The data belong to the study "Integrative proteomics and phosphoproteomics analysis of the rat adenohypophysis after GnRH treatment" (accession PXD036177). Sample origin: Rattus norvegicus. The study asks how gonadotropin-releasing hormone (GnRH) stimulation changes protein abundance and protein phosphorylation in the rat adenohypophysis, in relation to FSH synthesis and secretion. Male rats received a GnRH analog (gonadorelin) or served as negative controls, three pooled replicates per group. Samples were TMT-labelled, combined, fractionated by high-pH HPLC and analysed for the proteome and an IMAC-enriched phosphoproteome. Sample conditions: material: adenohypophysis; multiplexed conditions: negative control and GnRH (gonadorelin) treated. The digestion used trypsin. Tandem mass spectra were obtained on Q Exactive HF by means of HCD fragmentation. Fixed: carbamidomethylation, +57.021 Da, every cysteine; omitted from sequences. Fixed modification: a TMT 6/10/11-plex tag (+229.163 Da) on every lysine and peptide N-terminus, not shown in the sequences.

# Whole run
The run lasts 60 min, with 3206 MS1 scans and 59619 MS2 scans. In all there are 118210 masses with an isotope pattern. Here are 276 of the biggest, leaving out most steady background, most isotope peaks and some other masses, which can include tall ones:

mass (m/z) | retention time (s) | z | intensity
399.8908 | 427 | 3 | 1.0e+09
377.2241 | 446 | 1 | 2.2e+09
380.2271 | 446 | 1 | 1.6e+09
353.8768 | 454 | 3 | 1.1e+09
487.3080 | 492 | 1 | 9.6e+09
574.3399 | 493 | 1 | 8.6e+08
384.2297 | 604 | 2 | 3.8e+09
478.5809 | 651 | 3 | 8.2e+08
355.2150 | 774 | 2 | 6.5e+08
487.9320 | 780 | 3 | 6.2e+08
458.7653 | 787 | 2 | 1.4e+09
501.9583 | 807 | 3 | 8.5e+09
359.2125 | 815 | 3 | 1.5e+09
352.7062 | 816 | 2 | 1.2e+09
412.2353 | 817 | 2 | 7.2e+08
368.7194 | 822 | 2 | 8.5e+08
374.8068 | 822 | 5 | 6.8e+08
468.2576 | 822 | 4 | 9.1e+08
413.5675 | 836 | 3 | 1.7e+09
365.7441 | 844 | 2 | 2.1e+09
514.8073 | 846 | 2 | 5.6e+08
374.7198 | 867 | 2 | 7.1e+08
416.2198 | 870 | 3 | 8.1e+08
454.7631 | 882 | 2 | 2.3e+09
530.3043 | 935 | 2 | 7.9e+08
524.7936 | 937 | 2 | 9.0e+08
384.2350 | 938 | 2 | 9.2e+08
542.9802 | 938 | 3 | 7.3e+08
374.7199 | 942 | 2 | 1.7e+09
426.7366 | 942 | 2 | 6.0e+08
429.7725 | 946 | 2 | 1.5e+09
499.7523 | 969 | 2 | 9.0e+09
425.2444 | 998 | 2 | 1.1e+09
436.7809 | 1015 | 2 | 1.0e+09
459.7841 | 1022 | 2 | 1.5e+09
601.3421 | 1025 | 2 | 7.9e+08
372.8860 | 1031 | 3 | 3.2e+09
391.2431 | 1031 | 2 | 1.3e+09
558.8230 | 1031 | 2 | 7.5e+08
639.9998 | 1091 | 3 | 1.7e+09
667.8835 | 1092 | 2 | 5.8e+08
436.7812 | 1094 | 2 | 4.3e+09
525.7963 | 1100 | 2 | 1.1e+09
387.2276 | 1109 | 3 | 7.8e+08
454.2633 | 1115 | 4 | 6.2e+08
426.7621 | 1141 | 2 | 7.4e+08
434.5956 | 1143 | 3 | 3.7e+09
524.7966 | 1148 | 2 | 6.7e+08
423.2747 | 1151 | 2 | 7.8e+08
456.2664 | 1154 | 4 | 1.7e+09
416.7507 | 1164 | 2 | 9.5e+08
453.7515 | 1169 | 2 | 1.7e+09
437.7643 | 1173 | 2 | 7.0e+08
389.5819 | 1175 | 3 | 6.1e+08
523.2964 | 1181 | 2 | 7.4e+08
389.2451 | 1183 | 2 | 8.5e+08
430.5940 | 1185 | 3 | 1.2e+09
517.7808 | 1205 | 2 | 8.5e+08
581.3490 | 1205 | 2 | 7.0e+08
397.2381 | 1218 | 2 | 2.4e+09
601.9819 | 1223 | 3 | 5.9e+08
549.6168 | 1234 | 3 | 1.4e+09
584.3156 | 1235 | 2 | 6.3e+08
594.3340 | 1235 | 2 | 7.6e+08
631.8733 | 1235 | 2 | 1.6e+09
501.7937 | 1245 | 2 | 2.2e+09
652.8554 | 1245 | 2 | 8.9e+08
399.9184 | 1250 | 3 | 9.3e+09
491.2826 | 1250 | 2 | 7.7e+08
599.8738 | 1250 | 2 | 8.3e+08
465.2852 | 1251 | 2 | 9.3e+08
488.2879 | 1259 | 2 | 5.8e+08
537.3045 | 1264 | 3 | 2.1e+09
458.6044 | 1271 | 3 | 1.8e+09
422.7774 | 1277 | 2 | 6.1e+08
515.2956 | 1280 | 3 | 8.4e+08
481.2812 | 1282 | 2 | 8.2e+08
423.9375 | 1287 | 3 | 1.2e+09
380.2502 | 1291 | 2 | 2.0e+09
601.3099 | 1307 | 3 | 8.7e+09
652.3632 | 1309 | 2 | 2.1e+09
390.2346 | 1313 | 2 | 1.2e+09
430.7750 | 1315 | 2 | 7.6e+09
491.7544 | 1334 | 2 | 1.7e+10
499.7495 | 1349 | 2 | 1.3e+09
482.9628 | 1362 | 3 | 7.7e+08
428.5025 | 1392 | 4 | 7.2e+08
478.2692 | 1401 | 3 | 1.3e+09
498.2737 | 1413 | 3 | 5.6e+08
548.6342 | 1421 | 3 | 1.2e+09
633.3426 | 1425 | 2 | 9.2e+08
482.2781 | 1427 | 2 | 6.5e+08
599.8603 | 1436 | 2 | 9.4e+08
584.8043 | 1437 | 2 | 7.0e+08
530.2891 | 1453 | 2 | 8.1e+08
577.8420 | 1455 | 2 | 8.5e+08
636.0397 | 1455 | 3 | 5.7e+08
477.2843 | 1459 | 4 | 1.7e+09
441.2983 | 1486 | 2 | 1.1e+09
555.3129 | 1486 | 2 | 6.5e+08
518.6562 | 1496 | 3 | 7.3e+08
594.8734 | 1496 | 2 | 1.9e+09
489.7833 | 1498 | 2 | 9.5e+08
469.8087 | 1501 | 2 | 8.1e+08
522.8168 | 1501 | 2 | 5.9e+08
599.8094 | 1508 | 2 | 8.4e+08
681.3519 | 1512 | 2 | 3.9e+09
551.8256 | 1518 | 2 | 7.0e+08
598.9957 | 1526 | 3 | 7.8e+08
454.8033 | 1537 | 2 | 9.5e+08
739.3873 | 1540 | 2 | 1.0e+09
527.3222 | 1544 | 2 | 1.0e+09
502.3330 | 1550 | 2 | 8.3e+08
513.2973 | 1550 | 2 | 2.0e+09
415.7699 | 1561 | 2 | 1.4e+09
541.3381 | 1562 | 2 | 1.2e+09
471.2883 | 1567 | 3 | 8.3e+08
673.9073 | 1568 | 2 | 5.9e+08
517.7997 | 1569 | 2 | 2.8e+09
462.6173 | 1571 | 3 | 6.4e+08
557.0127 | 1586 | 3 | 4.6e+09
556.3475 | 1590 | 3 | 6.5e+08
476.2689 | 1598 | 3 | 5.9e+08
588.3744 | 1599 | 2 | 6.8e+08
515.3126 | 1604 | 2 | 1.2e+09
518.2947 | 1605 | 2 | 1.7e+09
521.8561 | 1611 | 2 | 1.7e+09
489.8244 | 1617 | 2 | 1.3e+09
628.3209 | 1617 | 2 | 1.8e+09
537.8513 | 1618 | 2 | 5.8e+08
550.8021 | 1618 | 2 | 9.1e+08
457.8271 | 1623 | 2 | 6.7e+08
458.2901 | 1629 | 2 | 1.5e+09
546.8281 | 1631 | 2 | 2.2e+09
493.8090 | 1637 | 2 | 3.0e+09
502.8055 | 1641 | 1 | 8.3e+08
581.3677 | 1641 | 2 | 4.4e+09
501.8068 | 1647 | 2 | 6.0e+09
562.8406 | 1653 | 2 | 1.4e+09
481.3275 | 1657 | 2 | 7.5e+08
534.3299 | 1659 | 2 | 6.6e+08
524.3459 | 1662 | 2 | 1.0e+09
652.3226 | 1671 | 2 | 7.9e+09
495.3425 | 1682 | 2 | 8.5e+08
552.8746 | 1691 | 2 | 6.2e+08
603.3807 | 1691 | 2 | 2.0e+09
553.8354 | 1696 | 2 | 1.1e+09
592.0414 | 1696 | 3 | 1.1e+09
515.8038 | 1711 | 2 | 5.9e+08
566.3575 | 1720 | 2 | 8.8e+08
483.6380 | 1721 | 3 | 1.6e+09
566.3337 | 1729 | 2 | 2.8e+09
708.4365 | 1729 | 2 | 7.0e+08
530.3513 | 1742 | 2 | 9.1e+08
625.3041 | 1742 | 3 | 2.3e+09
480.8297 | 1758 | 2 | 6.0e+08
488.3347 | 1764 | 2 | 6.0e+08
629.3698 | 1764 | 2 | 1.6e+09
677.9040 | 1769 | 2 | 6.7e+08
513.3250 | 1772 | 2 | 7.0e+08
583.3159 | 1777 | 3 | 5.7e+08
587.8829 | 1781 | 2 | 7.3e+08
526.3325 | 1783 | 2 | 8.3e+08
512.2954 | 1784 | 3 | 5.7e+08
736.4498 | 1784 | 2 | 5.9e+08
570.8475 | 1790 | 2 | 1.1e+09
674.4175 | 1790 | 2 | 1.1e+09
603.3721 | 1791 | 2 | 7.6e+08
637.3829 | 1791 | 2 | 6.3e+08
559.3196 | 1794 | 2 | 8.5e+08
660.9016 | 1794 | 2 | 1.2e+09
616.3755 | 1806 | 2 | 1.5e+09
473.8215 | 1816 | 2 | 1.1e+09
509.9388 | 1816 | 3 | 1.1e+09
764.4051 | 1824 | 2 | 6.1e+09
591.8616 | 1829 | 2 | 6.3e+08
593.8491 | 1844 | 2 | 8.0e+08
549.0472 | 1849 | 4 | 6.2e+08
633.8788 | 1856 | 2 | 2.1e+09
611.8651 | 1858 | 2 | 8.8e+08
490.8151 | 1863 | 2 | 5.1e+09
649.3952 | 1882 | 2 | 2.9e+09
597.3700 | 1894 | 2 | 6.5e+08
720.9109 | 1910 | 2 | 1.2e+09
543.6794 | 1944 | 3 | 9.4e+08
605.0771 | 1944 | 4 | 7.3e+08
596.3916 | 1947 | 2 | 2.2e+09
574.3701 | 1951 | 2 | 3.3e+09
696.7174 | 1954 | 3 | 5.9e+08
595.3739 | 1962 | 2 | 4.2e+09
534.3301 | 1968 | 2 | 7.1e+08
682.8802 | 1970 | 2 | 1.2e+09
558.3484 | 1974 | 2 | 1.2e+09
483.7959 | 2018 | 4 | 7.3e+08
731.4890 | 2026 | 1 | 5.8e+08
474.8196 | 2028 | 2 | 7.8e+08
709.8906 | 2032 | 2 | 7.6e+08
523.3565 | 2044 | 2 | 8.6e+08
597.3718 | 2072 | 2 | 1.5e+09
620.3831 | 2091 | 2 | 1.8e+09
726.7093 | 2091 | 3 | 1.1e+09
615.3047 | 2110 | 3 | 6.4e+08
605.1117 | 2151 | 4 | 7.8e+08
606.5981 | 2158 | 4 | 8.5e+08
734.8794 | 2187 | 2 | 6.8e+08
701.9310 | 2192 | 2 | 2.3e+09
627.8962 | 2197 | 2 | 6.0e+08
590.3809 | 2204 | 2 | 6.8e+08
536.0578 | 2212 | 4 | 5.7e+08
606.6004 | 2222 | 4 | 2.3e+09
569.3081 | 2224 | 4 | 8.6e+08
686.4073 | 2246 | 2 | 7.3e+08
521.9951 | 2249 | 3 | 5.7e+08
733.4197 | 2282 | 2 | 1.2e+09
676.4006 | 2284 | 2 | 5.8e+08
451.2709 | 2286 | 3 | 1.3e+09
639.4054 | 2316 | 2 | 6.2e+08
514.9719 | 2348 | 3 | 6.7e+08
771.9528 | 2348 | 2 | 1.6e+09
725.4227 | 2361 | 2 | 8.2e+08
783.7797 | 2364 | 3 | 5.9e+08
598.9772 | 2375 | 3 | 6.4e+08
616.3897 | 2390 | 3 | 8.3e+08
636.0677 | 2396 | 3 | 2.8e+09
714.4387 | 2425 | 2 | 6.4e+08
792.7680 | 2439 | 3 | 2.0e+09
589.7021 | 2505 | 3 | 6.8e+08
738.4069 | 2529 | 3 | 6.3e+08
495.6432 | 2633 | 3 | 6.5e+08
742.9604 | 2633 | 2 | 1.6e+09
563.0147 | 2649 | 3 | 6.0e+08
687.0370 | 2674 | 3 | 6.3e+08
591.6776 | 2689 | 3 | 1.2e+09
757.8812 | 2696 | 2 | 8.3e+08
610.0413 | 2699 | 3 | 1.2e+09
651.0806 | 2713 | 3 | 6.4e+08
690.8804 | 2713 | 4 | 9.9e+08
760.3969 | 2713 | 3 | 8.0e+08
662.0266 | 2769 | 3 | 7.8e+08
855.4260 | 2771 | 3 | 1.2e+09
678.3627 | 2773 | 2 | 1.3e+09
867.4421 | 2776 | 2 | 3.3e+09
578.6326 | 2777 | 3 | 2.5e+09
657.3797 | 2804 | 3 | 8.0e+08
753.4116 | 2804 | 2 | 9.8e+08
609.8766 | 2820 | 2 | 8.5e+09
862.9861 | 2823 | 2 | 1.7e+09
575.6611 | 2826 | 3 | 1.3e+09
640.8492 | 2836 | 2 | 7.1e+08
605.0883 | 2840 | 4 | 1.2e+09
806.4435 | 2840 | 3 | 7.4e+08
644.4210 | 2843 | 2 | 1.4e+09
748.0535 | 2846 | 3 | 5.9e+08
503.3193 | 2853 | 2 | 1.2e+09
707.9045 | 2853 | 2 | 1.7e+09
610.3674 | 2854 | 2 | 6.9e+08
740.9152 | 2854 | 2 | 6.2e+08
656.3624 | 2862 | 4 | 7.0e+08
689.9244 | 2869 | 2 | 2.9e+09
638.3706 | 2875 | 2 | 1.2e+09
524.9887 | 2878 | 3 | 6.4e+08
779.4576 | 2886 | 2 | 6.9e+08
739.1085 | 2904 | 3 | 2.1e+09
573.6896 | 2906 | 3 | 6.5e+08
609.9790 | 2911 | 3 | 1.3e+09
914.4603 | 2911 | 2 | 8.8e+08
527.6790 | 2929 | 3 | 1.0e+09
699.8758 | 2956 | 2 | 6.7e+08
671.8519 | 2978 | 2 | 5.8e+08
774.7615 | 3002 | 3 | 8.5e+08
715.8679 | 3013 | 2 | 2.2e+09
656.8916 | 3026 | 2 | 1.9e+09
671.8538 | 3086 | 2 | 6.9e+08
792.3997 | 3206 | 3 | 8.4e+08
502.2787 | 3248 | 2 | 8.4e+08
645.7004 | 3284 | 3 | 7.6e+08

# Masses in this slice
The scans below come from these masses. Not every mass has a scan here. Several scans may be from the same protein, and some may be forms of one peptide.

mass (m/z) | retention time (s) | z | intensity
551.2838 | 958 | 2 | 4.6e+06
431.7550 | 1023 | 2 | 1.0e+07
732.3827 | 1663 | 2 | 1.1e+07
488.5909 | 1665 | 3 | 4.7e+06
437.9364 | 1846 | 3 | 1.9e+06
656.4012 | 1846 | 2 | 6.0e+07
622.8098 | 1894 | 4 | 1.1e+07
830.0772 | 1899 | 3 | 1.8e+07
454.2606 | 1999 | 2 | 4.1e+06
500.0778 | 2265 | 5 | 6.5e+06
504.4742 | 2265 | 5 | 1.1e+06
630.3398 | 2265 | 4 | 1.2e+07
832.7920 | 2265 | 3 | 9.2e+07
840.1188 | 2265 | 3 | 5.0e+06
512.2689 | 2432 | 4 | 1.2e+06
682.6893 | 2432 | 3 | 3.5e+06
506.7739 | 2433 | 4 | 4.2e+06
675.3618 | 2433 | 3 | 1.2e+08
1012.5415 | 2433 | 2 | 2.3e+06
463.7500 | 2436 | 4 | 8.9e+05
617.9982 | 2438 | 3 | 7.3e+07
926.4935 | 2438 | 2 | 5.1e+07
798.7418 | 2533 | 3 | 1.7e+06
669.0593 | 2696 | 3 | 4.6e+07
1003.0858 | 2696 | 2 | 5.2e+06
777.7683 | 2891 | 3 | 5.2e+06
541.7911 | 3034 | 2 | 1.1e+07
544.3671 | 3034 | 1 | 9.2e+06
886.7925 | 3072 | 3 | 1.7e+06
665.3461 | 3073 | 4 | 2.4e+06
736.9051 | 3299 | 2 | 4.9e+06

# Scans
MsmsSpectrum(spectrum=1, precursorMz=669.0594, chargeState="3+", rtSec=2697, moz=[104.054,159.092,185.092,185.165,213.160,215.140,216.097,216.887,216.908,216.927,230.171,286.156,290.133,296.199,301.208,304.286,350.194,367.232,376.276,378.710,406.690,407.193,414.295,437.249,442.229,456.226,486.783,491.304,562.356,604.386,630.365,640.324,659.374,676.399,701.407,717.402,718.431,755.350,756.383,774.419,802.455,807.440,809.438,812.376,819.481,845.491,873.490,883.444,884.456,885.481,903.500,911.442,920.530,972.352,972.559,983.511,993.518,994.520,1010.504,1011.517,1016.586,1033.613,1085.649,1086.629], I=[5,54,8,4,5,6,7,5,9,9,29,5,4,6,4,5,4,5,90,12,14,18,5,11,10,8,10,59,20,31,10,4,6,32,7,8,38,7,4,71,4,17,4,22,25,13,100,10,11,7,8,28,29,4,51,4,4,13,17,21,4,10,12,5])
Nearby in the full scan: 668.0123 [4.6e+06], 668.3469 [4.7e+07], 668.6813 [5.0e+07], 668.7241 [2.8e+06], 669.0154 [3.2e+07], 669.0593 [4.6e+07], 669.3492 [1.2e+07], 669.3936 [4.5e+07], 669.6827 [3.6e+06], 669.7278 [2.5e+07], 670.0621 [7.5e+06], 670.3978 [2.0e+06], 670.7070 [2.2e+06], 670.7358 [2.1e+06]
Assigned peaks:
mz,ion
376.276,y(1) +K
491.304,y(2) +D
604.386,y(3) +L
718.431,y(4) +N
819.481,y(5) +T
920.530,y(6) +T
1033.613,y(7) +L
301.208,b(1) +A
414.295,b(2) +I
630.365,b(4) +SE
717.402,b(5) +S
774.419,b(6) +G
873.490,b(7) +V
972.559,b(8) +V
1085.649,b(9) +L
701.407,y(4)-NH3
802.455,y(5)-NH3
903.500,y(6)-NH3
1016.586,y(7)-NH3
845.491,a(7)
185.165,VL-CO internal
213.160,VL internal
215.140,LT internal
216.097,TN internal
230.171,whole tag
Interpretation: AISESGVVLTTNLDK
Confidence: secure
Other candidates: none found
From: Carboxylesterase 1C (Ces1c, P10959)

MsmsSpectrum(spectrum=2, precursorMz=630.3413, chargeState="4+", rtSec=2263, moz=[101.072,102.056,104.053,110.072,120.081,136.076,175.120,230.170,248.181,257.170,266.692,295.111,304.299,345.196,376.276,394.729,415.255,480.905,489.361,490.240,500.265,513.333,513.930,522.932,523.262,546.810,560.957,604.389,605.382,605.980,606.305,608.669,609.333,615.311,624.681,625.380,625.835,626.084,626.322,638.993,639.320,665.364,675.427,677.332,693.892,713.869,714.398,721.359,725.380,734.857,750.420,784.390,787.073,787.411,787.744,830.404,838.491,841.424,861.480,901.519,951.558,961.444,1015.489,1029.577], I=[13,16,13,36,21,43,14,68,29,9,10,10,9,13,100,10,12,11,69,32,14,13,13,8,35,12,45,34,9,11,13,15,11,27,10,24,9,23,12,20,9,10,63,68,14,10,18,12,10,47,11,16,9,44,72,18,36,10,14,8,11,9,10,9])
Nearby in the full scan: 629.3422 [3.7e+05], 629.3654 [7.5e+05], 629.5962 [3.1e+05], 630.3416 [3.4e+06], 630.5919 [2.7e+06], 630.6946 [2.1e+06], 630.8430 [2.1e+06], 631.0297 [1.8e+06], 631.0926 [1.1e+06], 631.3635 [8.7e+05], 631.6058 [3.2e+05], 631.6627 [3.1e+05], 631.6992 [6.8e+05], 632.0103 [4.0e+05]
Assigned peaks: -
Interpretation: no confident match

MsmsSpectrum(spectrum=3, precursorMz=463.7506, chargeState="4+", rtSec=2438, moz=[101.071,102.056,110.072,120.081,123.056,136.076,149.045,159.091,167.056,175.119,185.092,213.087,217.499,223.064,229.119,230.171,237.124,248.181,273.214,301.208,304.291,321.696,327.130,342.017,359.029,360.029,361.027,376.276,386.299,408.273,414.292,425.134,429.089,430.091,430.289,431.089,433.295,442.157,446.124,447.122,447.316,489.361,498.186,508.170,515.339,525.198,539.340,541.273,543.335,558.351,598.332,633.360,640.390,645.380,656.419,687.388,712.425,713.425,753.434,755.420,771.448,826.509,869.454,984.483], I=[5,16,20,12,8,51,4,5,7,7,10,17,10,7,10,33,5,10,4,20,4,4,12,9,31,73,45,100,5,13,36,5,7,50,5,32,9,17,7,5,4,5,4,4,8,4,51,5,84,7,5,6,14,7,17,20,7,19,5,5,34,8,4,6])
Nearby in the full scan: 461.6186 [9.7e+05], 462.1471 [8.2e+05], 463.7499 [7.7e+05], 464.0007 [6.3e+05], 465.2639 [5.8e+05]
Assigned peaks:
mz,ion
376.276,y(1) +K
539.340,y(2) +Y
640.390,y(3) +T
755.420,y(4) +D
869.454,y(5) +N
984.483,y(6) +D
541.273,y(7) 2+ +P
301.208,b(1) +A
414.292,b(2) +L
543.335,b(3) +E
656.419,b(4) +L
771.448,b(5) +D
753.434,b(5)-H2O
273.214,a(1)
386.299,a(2)
515.339,a(3)
185.092,DP-CO internal
213.087,DP internal
229.119,LD internal
327.130,PDN internal
442.157,DPDN internal
102.056,imm(E)
136.076,imm(Y)
230.171,whole tag
Interpretation: ALELDPDNDTYK
Confidence: secure
Other candidates: none found
From: Small glutamine-rich tetratricopeptide repeat-containing protein alpha (Sgta, O70593)

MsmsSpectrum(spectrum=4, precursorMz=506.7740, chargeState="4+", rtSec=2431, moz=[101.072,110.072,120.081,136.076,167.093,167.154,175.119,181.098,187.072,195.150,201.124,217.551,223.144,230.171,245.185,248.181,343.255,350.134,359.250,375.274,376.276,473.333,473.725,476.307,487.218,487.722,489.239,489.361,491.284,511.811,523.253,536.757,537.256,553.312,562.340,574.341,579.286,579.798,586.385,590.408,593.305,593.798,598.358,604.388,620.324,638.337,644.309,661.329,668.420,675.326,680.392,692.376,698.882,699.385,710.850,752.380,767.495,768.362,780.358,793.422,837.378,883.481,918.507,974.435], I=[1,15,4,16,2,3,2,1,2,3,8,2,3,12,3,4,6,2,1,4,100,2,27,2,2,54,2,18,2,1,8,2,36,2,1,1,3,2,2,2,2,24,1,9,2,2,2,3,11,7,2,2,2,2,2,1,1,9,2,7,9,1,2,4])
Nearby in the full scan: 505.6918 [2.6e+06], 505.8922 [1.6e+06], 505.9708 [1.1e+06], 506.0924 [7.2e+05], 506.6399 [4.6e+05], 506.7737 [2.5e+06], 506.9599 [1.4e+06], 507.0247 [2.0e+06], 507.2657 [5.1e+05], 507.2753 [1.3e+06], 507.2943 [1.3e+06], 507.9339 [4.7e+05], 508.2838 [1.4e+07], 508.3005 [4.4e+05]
Assigned peaks:
mz,ion
376.276,y(1) +K
489.361,y(2) +I
245.185,y(2) 2+
604.388,y(3) +D
491.284,b(2) +FN
620.324,b(3) +E
780.358,b(4) +C
837.378,b(5) +G
974.435,b(6) +H
487.722,b(6) 2+
537.256,b(7) 2+ +V
593.798,b(8) 2+ +L
675.326,b(9) 2+ +Y
710.850,b(10) 2+ +A
768.362,b(11) 2+ +D
359.250,y(1)-NH3
187.072,AD internal
350.134,YAD internal
110.072,imm(H)
120.081,imm(F)
136.076,imm(Y)
230.171,whole tag
Interpretation: FNECGHVLYADIK
Confidence: secure
Other candidates: none found
From: Heterogeneous nuclear ribonucleoprotein M (Hnrnpm, Q62826)

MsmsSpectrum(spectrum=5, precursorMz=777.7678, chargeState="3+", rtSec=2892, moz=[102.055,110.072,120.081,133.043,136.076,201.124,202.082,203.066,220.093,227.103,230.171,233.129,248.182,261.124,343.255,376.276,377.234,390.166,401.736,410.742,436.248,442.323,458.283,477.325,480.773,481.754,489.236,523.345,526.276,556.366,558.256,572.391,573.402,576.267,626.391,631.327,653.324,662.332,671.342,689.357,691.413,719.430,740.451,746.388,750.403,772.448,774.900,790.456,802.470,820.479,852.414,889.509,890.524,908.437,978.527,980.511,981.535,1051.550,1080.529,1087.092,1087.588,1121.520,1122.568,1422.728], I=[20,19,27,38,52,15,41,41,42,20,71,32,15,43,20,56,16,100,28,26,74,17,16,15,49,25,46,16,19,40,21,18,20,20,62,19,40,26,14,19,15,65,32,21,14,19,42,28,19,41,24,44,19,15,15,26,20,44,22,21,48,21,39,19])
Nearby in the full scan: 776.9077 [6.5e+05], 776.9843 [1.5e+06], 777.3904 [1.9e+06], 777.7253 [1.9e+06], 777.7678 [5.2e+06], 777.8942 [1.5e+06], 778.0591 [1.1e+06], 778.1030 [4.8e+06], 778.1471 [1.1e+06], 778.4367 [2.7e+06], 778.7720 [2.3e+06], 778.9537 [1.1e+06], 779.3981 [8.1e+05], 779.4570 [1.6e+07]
Assigned peaks:
mz,ion
376.276,y(1) +K
523.345,y(2) +F
626.391,y(6) 2+
740.451,y(8) 2+ +LD
377.234,b(1) +F
852.414,b(5)
1080.529,b(7) +LD
978.527,b(12) 2+
774.900,b(9)-H2O 2+
102.055,imm(E)
120.081,imm(F)
133.043,imm(C(cam))
230.171,whole tag
Interpretation: FSCIDLDKELEFK
Confidence: probable
Other candidates: none found
From: VPS8 subunit of CORVET complex (Vps8, A0A8I5XWN5)

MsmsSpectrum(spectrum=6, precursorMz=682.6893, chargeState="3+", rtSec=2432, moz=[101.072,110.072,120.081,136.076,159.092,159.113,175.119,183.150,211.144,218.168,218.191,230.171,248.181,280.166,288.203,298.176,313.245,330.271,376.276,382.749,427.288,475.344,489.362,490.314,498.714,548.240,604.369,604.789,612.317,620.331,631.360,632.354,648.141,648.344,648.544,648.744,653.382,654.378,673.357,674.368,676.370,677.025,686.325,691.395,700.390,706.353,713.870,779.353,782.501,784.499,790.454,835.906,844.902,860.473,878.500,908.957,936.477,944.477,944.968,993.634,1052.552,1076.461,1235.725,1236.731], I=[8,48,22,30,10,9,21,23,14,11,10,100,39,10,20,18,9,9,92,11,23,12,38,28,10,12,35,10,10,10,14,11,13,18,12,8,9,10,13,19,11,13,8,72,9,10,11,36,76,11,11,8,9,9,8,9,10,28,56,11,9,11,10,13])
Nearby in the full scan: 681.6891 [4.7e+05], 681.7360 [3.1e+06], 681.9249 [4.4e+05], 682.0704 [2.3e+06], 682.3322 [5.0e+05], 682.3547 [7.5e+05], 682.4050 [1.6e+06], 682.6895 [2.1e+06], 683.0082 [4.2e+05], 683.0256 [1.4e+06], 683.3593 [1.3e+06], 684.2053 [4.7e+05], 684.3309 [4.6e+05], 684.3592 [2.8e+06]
Assigned peaks: -
Interpretation: no confident match

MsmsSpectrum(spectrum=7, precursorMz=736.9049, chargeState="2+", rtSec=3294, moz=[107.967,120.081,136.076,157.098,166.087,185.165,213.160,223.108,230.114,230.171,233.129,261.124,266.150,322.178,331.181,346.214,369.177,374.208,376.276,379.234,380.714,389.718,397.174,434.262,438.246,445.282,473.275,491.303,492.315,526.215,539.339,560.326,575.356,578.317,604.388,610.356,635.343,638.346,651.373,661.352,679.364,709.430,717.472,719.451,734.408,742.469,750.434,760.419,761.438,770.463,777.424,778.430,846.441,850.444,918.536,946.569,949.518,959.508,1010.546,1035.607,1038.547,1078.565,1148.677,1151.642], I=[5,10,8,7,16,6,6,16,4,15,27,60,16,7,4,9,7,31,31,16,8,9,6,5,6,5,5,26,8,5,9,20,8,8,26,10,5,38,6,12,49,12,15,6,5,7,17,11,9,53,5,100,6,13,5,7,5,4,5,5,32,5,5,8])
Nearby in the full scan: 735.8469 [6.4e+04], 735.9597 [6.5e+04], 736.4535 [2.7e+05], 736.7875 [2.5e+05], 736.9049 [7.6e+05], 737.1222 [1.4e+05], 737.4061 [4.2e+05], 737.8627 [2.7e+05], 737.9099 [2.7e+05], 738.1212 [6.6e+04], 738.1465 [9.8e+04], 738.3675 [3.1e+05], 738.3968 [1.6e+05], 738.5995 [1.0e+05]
Assigned peaks:
mz,ion
166.087,y(1) +F
223.108,y(2) +G
322.178,y(3) +V
578.317,b(3) +SFN
679.364,b(4) +T
778.430,b(5) +V
1038.547,b(7) +PY
1151.642,b(8) +I
661.352,b(4)-H2O
760.419,b(5)-H2O
651.373,a(4)
750.434,a(5)
374.208,PYI internal
473.275,VPYI internal
120.081,imm(F)
136.076,imm(Y)
230.171,whole tag
Interpretation: SFNTVPYIVGF
Confidence: secure
Other candidates: none found
From: Carboxylesterase 1C (Ces1c, P10959)

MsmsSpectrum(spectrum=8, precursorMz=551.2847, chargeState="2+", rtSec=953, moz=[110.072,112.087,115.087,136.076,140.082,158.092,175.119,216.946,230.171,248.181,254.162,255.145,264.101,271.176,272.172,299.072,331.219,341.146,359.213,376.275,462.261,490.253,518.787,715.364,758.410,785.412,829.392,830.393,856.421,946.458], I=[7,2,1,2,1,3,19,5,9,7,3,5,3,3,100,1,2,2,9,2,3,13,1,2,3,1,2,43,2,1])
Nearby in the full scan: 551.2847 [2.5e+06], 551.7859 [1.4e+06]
Assigned peaks:
mz,ion
175.119,y(1) +R
272.172,y(2) +P
359.213,b(1) +E
490.253,b(2) +M
715.364,b(4) +PQ
830.393,b(5) +D
158.092,y(1)-NH3
254.162,y(2)-H2O
255.145,y(2)-NH3
331.219,a(1)
462.261,a(2)
341.146,PQD internal
112.087,imm(R-NH3)
230.171,whole tag
Interpretation: EMPQDPR
Confidence: probable
Other candidates: none found
From: Small glutamine-rich tetratricopeptide repeat-containing protein alpha (Sgta, O70593)

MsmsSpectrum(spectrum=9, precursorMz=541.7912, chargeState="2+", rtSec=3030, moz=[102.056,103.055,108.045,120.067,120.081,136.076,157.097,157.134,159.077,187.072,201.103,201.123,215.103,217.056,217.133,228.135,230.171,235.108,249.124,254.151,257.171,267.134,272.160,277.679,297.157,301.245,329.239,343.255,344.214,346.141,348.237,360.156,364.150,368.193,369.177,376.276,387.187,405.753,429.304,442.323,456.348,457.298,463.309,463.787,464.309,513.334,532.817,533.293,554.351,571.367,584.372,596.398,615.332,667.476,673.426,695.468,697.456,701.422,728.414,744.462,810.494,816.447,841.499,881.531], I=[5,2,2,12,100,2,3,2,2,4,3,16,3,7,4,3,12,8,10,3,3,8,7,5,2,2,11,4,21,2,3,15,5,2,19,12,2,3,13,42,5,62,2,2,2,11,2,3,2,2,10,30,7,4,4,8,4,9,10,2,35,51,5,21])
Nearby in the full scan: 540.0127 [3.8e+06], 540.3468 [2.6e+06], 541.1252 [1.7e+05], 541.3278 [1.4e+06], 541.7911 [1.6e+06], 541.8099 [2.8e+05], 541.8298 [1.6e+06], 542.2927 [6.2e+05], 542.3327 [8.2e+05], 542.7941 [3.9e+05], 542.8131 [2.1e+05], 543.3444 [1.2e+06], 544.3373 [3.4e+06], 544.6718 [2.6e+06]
Assigned peaks:
mz,ion
120.067,y(1) +T
267.134,y(2) +F
344.214,b(1) +N
457.298,b(2) +L
554.351,b(3) +P
701.422,b(4) +F
816.447,b(5) +D
102.056,y(1)-H2O
249.124,y(2)-H2O
364.150,y(3)-H2O
429.304,a(2)
673.426,a(4)
360.156,PFD internal
120.081,imm(F)
230.171,whole tag
Interpretation: NLPFDFT
Confidence: secure
Other candidates: none found
From: Heterogeneous nuclear ribonucleoprotein M (Hnrnpm, Q62826)

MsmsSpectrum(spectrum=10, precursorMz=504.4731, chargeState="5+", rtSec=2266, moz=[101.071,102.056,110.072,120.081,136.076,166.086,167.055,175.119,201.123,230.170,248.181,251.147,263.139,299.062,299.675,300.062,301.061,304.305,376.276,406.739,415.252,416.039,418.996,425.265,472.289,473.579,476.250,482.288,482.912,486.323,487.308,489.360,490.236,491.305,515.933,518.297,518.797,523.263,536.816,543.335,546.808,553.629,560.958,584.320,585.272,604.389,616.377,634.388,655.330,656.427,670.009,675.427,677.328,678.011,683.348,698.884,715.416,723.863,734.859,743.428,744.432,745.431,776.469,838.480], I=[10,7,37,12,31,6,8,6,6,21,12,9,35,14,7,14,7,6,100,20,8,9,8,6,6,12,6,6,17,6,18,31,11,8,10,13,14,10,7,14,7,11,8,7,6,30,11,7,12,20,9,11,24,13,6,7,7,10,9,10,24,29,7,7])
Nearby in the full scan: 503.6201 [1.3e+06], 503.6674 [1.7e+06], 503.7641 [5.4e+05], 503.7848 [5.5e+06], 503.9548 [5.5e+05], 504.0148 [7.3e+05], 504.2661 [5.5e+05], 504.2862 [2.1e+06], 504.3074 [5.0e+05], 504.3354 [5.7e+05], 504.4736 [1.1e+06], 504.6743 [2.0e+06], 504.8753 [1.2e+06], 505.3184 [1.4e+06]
Assigned peaks: -
Interpretation: unidentified

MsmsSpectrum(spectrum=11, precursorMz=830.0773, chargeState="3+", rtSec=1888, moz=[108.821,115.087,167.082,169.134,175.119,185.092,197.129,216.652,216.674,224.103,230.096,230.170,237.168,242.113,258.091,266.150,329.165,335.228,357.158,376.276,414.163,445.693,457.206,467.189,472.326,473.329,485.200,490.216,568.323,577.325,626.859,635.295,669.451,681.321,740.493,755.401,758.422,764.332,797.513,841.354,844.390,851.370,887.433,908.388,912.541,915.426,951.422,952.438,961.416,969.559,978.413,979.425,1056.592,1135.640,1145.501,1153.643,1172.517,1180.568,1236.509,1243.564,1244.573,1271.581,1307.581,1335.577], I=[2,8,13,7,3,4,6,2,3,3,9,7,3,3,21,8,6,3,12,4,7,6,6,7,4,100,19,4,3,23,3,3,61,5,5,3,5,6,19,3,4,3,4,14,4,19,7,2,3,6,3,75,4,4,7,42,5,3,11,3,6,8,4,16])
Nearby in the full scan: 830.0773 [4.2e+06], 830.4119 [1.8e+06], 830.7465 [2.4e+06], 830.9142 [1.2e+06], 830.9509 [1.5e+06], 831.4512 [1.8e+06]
Assigned peaks:
mz,ion
376.276,y(1) +K
473.329,y(2) +P
237.168,y(2) 2+
669.451,y(4) +PV
335.228,y(4) 2+
740.493,y(5) +A
797.513,y(6) +G
912.541,y(7) +N[+0.9840]
969.559,y(8) +G
1056.592,y(9) +S
1153.643,y(10) +P
577.325,y(10) 2+
626.859,y(11) 2+ +V
755.401,y(13) 2+ +PC
635.295,b(3) +M[+15.9949]EE
764.332,b(4) +E
851.370,b(5) +S
908.388,b(6) +G
979.425,b(7) +A
1236.509,b(9) +PC
1335.577,b(10) +V
1135.640,y(10)-H2O
568.323,y(10)-H2O 2+
844.390,b(6)-CH4SO
915.426,b(7)-CH4SO
961.416,b(7)-H2O
1172.517,b(9)-CH4SO
1271.581,b(10)-CH4SO
1307.581,a(10)
167.082,PS-H2O internal
169.134,VP-CO internal
185.092,PS internal
197.129,VP internal
224.103,PSG-H2O internal
230.096,PC-CO internal
242.113,PSG internal
258.091,PC internal
357.158,PCV internal
414.163,PSGN[+0.9840]G internal
485.200,PSGN[+0.9840]GA internal
230.170,whole tag
Interpretation: M[+15.9949]EEESGAPCVPSGN[+0.9840]GAPVPK
Confidence: secure
Other candidates: none found
From: Heterogeneous nuclear ribonucleoprotein M (Hnrnpm, Q62826)

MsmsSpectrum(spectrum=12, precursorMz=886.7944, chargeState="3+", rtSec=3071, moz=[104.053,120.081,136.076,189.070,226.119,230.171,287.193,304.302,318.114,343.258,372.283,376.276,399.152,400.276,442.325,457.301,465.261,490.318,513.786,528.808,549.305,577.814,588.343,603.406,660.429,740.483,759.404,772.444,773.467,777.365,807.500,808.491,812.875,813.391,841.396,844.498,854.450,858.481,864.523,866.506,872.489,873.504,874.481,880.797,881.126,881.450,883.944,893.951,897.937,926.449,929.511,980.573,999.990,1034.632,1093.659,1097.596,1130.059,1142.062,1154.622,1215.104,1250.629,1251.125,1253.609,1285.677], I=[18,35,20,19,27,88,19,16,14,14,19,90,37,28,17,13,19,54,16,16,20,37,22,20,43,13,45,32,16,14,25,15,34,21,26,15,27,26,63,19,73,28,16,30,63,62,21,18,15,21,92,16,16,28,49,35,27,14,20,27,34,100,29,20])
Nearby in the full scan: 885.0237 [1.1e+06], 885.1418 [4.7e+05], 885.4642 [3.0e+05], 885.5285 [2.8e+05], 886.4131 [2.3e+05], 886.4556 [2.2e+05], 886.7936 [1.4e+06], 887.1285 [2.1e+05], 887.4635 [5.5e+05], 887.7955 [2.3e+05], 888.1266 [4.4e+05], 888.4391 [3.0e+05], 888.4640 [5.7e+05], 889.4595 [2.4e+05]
Assigned peaks:
mz,ion
376.276,y(1) +K
490.318,y(2) +N
603.406,y(3) +I
660.429,y(4) +G
807.500,y(5) +F
864.523,y(6) +G
1034.632,y(8) +GI
893.951,y(16) 2+
1130.059,y(21) 2+
287.193,b(1) +G
400.276,b(2) +I
457.301,b(3) +G
588.343,b(4) +M
759.404,b(6) +GN
872.489,b(7) +L
929.511,b(8) +G
1097.596,b(10) +PA
1154.622,b(11) +G
1285.677,b(12) +M
372.283,a(2)
844.498,a(7)
880.797,precursor-H2O 3+
881.126,precursor-NH3 3+
189.070,GM internal
226.119,GPA internal
104.053,imm(M)
120.081,imm(F)
230.171,whole tag
Interpretation: GIGMGNLGPAGMGMEGIGFGINK with a sodium ion in place of a proton (+21.982 Da); the site is not settled
Confidence: probable
Other candidates: none found
From: Heterogeneous nuclear ribonucleoprotein M (Hnrnpm, Q62826)

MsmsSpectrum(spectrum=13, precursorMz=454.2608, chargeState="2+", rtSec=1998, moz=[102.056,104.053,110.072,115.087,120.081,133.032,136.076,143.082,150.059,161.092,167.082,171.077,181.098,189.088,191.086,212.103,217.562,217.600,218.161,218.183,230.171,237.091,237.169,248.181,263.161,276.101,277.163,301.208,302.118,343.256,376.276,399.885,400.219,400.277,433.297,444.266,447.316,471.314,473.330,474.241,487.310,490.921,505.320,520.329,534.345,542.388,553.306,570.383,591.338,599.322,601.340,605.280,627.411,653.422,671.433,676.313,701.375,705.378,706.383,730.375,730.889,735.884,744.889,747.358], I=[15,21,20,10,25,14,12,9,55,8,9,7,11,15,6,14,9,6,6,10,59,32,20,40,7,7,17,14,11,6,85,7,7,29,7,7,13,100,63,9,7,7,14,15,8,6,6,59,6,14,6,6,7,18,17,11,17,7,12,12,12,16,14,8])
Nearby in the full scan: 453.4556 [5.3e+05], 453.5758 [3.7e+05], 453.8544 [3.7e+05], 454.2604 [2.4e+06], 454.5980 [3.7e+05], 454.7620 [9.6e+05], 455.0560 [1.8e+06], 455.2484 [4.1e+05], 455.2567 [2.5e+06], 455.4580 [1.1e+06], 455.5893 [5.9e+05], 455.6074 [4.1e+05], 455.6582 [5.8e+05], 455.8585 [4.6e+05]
Assigned peaks:
mz,ion
150.059,y(1) +M
237.091,y(2) +S
301.208,b(1) +A
400.277,b(2) +V
471.314,b(3) +A
570.383,b(4) +V
671.433,b(5) +T
653.422,b(5)-H2O
542.388,a(4)
104.053,imm(M)
230.171,whole tag
Interpretation: AVAVTSM
Confidence: secure
Other candidates: none found
From: Cytoplasmic dynein 1 intermediate chain 2 (Dync1i2, Q62871)

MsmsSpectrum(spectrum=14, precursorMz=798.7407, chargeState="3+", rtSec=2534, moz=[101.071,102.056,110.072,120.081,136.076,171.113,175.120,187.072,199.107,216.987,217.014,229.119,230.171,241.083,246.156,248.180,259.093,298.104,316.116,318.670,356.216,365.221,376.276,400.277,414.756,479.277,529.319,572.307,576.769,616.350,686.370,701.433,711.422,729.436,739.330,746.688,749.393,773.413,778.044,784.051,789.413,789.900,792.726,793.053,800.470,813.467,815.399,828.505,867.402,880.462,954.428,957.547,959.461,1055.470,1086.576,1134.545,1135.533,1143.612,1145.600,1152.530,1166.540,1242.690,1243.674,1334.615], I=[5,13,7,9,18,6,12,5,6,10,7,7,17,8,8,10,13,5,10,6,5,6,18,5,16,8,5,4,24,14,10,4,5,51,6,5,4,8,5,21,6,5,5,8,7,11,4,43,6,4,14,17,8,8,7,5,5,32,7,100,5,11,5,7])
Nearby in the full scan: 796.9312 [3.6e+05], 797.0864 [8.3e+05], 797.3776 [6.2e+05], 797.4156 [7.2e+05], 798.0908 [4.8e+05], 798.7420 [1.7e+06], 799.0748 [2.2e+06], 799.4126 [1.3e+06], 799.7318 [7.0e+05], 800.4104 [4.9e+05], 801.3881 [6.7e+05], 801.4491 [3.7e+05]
Assigned peaks:
mz,ion
175.120,y(1) +R
246.156,y(2) +A
867.402,y(7)
954.428,y(8) +S
1055.470,y(9) +T
1152.530,y(10) +P
576.769,y(10) 2+
400.277,b(2) +AV
529.319,b(3) +E
616.350,b(4) +S
729.436,b(5) +L
828.505,b(6) +V
957.547,b(7) +E
1143.612,b(9) +EG
1242.690,b(10) +V
711.422,b(5)-H2O
171.113,PT-CO internal
187.072,EG internal
199.107,PT internal
229.119,VE internal
241.083,EE-H2O internal
259.093,EE internal
298.104,EEG-H2O internal
316.116,EEG internal
101.071,imm(Q)
102.056,imm(E)
136.076,imm(Y)
230.171,whole tag
Interpretation: AVESLVEEGVPTSQNYSEAR
Confidence: favoured
Other candidates: none found

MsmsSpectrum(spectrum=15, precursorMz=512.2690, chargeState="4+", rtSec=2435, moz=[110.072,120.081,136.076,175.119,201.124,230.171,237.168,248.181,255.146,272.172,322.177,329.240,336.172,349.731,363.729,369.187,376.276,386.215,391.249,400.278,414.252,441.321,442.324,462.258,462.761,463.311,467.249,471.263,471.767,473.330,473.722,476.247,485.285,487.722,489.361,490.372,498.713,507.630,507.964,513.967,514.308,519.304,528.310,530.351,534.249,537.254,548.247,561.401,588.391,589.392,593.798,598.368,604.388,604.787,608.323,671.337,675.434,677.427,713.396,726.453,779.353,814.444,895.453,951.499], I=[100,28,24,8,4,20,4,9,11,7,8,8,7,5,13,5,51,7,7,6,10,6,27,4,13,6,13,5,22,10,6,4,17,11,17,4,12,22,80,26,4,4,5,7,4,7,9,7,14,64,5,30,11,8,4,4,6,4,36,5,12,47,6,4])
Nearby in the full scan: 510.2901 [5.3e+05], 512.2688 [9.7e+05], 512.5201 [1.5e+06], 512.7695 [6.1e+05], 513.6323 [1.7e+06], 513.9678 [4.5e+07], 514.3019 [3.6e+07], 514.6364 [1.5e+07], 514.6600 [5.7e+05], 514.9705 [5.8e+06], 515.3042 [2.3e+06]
Assigned peaks: -
Interpretation: no confident match

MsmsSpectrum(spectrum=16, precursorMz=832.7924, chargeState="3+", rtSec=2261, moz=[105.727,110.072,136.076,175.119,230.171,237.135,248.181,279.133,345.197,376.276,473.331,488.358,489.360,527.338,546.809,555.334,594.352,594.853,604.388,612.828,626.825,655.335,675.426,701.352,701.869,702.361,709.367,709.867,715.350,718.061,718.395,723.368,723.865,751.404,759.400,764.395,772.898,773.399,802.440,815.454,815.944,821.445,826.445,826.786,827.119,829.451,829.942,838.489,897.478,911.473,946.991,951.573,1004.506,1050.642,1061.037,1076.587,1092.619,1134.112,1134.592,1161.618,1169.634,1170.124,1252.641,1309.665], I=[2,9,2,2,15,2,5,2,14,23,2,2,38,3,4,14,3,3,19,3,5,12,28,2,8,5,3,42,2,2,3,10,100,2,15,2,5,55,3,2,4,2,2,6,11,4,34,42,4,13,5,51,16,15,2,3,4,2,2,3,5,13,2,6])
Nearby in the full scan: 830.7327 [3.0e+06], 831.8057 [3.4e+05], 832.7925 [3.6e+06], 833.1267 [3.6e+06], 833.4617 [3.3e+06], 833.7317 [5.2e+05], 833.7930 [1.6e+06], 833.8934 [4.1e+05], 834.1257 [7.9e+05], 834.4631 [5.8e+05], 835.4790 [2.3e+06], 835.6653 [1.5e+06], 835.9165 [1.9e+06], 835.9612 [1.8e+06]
Against scan 4, the neutral mass is about 472.29 Da heavier. The peaks in common include that scan's y(1), y(2) and y(3). Shifted by that mass, divided by the ion's charge: that scan's b(3) to 1092.619 (b(5) here), b(4) to 1252.641 (b(6) here), b(5) to 1309.665 (b(7) here), b(6) 2+ to 723.865 (b(8) 2+ here), b(7) 2+ to 773.399 (b(9) 2+ here).
Assigned peaks:
mz,ion
376.276,y(1) +K
489.360,y(2) +I
604.388,y(3) +D
675.426,y(4) +A
838.489,y(5) +Y
951.573,y(6) +L
1050.642,y(7) +V
594.352,y(8) 2+ +H
1076.587,y(14) 2+
718.061,y(14) 3+
345.197,b(1) +D
1092.619,b(5)
546.809,b(5) 2+
1252.641,b(6) +C
626.825,b(6) 2+
1309.665,b(7) +G
655.335,b(7) 2+
723.865,b(8) 2+ +H
773.399,b(9) 2+ +V
829.942,b(10) 2+ +L
911.473,b(11) 2+ +Y
946.991,b(12) 2+ +A
1004.506,b(13) 2+ +D
715.350,b(8)-NH3 2+
764.395,b(9)-H2O 2+
826.786,precursor-H2O 3+
827.119,precursor-NH3 3+
237.135,HV internal
110.072,imm(H)
136.076,imm(Y)
230.171,whole tag
594.853,y(8) 2+ isotope
718.395,y(14) 3+ isotope
Interpretation: DKFNECGHVLYADIK
Confidence: secure
Other candidates: none found
From: Heterogeneous nuclear ribonucleoprotein M (Hnrnpm, Q62826)

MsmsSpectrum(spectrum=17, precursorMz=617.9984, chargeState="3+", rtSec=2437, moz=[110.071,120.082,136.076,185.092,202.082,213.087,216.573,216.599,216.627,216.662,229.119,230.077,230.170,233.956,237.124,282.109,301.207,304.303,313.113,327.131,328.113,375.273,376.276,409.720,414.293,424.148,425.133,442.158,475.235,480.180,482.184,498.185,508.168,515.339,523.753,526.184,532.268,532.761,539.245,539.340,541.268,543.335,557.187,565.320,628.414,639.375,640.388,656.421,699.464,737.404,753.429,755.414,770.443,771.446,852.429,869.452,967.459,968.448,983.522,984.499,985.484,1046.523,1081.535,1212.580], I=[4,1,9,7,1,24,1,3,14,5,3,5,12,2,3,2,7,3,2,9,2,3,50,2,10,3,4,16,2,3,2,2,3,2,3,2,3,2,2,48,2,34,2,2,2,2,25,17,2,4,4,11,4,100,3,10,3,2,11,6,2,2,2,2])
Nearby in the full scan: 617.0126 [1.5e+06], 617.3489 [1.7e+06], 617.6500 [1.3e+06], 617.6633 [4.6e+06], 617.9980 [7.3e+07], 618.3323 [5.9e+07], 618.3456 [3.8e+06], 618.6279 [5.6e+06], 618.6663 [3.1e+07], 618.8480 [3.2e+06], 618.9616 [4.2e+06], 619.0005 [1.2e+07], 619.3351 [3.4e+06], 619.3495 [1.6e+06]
The same neutral mass as scan 3, at another charge and at about the same time. Recurring here: scan 3's b(4), b(5), y(1), y(2), y(3), y(4), y(5) and y(7) 2+.
Assigned peaks:
mz,ion
376.276,y(1) +K
539.340,y(2) +Y
640.388,y(3) +T
755.414,y(4) +D
869.452,y(5) +N
1081.535,y(7) +PD
541.268,y(7) 2+
301.207,b(1) +A
414.293,b(2) +L
543.335,b(3) +E
656.421,b(4) +L
771.446,b(5) +D
983.522,b(7) +PD
737.404,y(4)-H2O
852.429,y(5)-NH3
967.459,y(6)-NH3
532.268,y(7)-H2O 2+
532.761,y(7)-NH3 2+
753.429,b(5)-H2O
515.339,a(3)
185.092,DP-CO internal
202.082,DN-CO internal
213.087,DP internal
229.119,LD internal
230.077,DN internal
327.131,PDN internal
328.113,DPD internal
442.158,DPDN internal
136.076,imm(Y)
230.170,whole tag
Interpretation: ALELDPDNDTYK
Confidence: secure
Other candidates: none found
From: Small glutamine-rich tetratricopeptide repeat-containing protein alpha (Sgta, O70593)

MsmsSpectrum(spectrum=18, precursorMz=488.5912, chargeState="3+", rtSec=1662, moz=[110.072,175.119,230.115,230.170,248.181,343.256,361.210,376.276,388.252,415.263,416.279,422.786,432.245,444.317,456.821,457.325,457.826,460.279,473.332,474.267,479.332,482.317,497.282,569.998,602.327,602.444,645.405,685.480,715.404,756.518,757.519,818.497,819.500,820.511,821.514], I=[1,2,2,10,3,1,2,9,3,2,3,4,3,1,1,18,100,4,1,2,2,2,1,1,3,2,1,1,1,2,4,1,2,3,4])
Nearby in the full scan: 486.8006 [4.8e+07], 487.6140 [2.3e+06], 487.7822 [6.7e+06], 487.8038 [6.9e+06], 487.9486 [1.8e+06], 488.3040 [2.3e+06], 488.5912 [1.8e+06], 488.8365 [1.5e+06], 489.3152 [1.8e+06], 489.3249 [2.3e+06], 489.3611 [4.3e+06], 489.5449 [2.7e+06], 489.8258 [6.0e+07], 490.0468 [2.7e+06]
Assigned peaks:
mz,ion
175.119,y(1) +R
474.267,y(4) +GLE
602.327,y(6) +GA
361.210,b(1) +M
460.279,b(2) +V
715.404,b(5) +PTG
230.170,whole tag
Interpretation: MVPTGM[+15.9949]GAGLER
Confidence: probable
Other candidates: none found
From: Heterogeneous nuclear ribonucleoprotein M (Hnrnpm, Q62826)

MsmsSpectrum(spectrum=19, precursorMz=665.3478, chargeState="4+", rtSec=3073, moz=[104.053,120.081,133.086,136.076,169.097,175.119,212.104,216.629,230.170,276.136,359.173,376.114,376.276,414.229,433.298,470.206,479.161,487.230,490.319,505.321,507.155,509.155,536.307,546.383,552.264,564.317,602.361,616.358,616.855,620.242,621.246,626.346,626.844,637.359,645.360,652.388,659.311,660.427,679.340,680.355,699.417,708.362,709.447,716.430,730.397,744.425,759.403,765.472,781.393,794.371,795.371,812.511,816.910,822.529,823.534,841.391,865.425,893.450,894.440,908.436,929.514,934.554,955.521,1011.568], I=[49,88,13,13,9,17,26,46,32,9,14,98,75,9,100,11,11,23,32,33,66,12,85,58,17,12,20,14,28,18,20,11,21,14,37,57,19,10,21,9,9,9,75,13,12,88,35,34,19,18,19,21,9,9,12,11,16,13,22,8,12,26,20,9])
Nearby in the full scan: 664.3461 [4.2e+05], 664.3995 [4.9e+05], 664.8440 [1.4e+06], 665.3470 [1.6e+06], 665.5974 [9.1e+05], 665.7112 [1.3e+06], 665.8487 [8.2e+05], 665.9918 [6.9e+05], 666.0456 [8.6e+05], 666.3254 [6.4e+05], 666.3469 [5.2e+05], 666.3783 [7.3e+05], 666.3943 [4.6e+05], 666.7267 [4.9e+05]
Assigned peaks:
mz,ion
376.276,y(1) +K
490.319,y(2) +N
660.427,y(4) +GI
781.393,y(13) 2+
816.910,y(14) 2+ +A
865.425,y(15) 2+ +P
645.360,b(5)
759.403,b(6) +N
929.514,b(8) +LG
359.173,IGMG internal
104.053,imm(M)
120.081,imm(F)
230.170,whole tag
Interpretation: GIGMGNLGPAGMGMEGIGFGINK, carrying a sodium ion in place of a proton (+21.982 Da) at an undetermined site
Confidence: uncertain
Other candidates: none found
From: Heterogeneous nuclear ribonucleoprotein M (Hnrnpm, Q62826), if the peptide is right

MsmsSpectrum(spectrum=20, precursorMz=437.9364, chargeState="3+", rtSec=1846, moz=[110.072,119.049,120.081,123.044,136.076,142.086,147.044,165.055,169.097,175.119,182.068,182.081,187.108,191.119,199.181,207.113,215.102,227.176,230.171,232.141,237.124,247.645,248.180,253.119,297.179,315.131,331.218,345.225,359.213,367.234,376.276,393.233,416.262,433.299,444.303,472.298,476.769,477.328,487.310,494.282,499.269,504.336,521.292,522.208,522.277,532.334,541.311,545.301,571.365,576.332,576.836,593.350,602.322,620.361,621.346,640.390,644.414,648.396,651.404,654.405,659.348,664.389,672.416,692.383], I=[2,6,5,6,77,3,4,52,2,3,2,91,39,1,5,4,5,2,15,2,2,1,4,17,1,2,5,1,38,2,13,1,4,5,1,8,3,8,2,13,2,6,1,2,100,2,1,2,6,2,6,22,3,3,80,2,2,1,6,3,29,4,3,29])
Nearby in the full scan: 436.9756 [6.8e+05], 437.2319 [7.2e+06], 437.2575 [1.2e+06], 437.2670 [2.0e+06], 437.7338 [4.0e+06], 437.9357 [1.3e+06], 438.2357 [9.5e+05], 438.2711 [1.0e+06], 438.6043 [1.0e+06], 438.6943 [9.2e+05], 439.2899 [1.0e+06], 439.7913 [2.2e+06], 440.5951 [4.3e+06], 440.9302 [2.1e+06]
Assigned peaks:
mz,ion
376.276,y(1) +K
477.328,y(2) +T
640.390,y(3) +Y
359.213,b(1) +E
472.298,b(2) +I
571.365,b(3) +V
672.416,b(4) +T
654.405,b(4)-H2O
331.218,a(1)
444.303,a(2)
136.076,imm(Y)
230.171,whole tag
Interpretation: EIVTYTK
Confidence: secure
Other candidates: none found
From: Cytoplasmic dynein 1 intermediate chain 2 (Dync1i2, Q62871)

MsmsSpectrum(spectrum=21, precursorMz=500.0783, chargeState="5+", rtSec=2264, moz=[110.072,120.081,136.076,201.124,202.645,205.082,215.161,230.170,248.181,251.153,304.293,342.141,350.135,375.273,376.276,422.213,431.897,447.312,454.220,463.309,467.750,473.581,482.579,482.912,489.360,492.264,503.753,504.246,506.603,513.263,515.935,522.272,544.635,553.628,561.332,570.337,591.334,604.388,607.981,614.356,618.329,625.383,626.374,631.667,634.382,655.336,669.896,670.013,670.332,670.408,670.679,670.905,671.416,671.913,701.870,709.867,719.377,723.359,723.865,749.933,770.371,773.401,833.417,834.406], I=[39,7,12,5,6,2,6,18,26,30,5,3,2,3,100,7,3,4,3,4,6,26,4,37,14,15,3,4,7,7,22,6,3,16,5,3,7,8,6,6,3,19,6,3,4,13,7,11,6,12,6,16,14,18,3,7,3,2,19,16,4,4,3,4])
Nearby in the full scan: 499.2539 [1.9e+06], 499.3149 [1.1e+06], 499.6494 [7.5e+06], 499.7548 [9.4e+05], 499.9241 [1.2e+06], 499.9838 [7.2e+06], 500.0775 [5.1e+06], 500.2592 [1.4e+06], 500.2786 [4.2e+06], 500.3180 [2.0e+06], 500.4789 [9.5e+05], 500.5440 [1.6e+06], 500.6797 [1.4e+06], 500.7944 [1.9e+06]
The same neutral mass as scan 16, in a different charge state and at about the same time. Shared peaks include that scan's b(7) 2+, b(8) 2+, b(9) 2+, y(1), y(2) and y(3).
Assigned peaks:
mz,ion
376.276,y(1) +K
489.360,y(2) +I
604.388,y(3) +D
655.336,b(7) 2+
723.865,b(8) 2+ +H
482.912,b(8) 3+
773.401,b(9) 2+ +V
515.935,b(9) 3+
553.628,b(10) 3+ +L
607.981,b(11) 3+ +Y
631.667,b(12) 3+ +A
670.013,b(13) 3+ +D
614.356,y(9)-NH3 2+
350.135,YAD internal
110.072,imm(H)
120.081,imm(F)
136.076,imm(Y)
230.170,whole tag
Interpretation: DKFNECGHVLYADIK
Confidence: secure
Other candidates: none found
From: Heterogeneous nuclear ribonucleoprotein M (Hnrnpm, Q62826)

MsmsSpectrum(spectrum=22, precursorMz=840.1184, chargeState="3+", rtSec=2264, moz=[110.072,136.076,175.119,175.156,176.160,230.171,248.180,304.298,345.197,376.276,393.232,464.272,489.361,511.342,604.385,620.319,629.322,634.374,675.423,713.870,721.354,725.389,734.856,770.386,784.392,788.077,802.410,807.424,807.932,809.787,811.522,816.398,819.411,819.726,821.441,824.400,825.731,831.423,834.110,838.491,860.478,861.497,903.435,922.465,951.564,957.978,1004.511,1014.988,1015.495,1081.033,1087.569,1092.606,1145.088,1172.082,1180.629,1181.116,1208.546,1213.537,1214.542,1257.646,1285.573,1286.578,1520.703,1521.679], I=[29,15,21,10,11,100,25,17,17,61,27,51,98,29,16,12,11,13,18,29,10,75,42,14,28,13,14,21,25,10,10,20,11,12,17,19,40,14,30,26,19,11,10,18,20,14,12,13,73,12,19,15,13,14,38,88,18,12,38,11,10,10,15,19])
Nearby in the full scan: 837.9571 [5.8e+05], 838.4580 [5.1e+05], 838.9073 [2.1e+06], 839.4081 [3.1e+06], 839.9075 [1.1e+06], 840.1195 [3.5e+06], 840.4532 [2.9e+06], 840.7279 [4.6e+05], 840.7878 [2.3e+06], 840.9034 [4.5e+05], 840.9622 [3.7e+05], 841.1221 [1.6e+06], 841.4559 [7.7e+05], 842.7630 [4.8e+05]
Assigned peaks: -
Interpretation: none found

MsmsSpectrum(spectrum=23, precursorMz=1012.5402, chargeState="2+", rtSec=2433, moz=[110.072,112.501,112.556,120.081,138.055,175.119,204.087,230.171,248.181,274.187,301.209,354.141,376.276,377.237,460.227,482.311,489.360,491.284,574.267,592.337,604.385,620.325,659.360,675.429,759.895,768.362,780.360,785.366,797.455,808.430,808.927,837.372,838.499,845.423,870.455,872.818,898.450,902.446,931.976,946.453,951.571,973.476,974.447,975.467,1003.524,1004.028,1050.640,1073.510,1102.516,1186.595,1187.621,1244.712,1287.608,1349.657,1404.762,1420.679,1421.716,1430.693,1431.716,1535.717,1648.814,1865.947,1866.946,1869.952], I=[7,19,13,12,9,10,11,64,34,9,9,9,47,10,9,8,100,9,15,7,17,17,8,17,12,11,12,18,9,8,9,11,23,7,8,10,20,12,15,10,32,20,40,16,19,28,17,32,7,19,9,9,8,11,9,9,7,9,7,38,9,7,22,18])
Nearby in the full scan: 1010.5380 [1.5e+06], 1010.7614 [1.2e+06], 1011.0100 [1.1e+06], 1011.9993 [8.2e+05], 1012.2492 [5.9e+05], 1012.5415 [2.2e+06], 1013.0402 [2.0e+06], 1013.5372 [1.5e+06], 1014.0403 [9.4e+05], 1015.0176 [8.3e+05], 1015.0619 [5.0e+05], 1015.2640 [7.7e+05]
The same neutral mass as scan 4, at another charge and at about the same time. Recurring here: scan 4's b(3), b(4), b(5), b(6), b(11) 2+, y(1), y(2) and y(3).
Assigned peaks:
mz,ion
376.276,y(1) +K
489.360,y(2) +I
604.385,y(3) +D
675.429,y(4) +A
838.499,y(5) +Y
951.571,y(6) +L
1050.640,y(7) +V
1244.712,y(9) +GH
1404.762,y(10) +C
377.237,b(1) +F
491.284,b(2) +N
620.325,b(3) +E
780.360,b(4) +C
837.372,b(5) +G
974.447,b(6) +H
1073.510,b(7) +V
1186.595,b(8) +L
1349.657,b(9) +Y
1420.679,b(10) +A
1535.717,b(11) +D
768.362,b(11) 2+
1648.814,b(12) +I
592.337,a(3)
1003.524,precursor-H2O 2+
1004.028,precursor-NH3 2+
110.072,imm(H)
120.081,imm(F)
230.171,whole tag
Interpretation: FNECGHVLYADIK
Confidence: secure
Other candidates: none found
From: Heterogeneous nuclear ribonucleoprotein M (Hnrnpm, Q62826)

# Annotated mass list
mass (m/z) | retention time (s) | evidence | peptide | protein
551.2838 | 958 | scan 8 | EMPQDPR | Sgta
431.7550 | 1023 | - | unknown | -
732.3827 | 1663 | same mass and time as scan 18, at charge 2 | MVPTGM[+15.9949]GAGLER | Hnrnpm
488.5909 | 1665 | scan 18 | MVPTGM[+15.9949]GAGLER | Hnrnpm
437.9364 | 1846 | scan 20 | EIVTYTK | Dync1i2
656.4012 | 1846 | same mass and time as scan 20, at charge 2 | EIVTYTK | Dync1i2
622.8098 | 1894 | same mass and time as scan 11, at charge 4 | M[+15.9949]EEESGAPCVPSGN[+0.9840]GAPVPK | Hnrnpm
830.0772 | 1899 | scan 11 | M[+15.9949]EEESGAPCVPSGN[+0.9840]GAPVPK | Hnrnpm
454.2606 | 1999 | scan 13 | AVAVTSM | Dync1i2
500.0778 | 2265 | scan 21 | DKFNECGHVLYADIK | Hnrnpm
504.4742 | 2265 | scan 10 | unknown | -
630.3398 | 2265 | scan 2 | unknown | -
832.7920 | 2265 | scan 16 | DKFNECGHVLYADIK | Hnrnpm
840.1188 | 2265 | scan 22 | unknown | -
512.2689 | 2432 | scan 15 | unknown | -
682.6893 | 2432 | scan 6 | unknown | -
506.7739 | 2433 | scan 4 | FNECGHVLYADIK | Hnrnpm
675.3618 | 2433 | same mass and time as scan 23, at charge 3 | FNECGHVLYADIK | Hnrnpm
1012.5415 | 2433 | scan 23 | FNECGHVLYADIK | Hnrnpm
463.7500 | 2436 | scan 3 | ALELDPDNDTYK | Sgta
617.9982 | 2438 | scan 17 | ALELDPDNDTYK | Sgta
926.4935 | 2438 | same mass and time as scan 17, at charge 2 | ALELDPDNDTYK | Sgta
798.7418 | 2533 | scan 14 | AVESLVEEGVPTSQNYSEAR (uncertain) | -
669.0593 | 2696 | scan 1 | AISESGVVLTTNLDK | Ces1c
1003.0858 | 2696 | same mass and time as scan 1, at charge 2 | AISESGVVLTTNLDK | Ces1c
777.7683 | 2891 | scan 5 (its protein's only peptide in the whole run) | FSCIDLDKELEFK | Vps8 (rests on one peptide)
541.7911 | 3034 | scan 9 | NLPFDFT | Hnrnpm
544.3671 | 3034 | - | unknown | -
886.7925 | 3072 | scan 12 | GIGMGNLGPAGMGMEGIGFGINK with a sodium ion in place of a proton (+21.982 Da); the site is not settled | Hnrnpm
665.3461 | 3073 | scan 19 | GIGMGNLGPAGMGMEGIGFGINK with a sodium ion in place of a proton (+21.982 Da) (unlocalised) (only a guess) | Hnrnpm, if the peptide is right
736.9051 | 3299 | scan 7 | SFNTVPYIVGF | Ces1c

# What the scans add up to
- Scans 1 and 7: 2 peptides of Carboxylesterase 1C (Ces1c, P10959). These scans cover residues 243-257 and 326-336 of its 549 residues.
- Scans 3, 8 and 17: 2 peptides of Small glutamine-rich tetratricopeptide repeat-containing protein alpha (Sgta, O70593). These scans cover residues 70-76 and 185-196 of its 314 residues.
- Scans 4, 9, 11, 12, 16, 18, 21 and 23: 6 peptides of Heterogeneous nuclear ribonucleoprotein M (Hnrnpm, Q62826). These scans cover residues 18-37, 283-305, 492-503, 619-625 and 631-645 of its 690 residues. Scan 19 may belong here too.
- Scans 13 and 20: 2 peptides of Cytoplasmic dynein 1 intermediate chain 2 (Dync1i2, Q62871). These scans cover residues 152-158 and 431-437 of its 638 residues.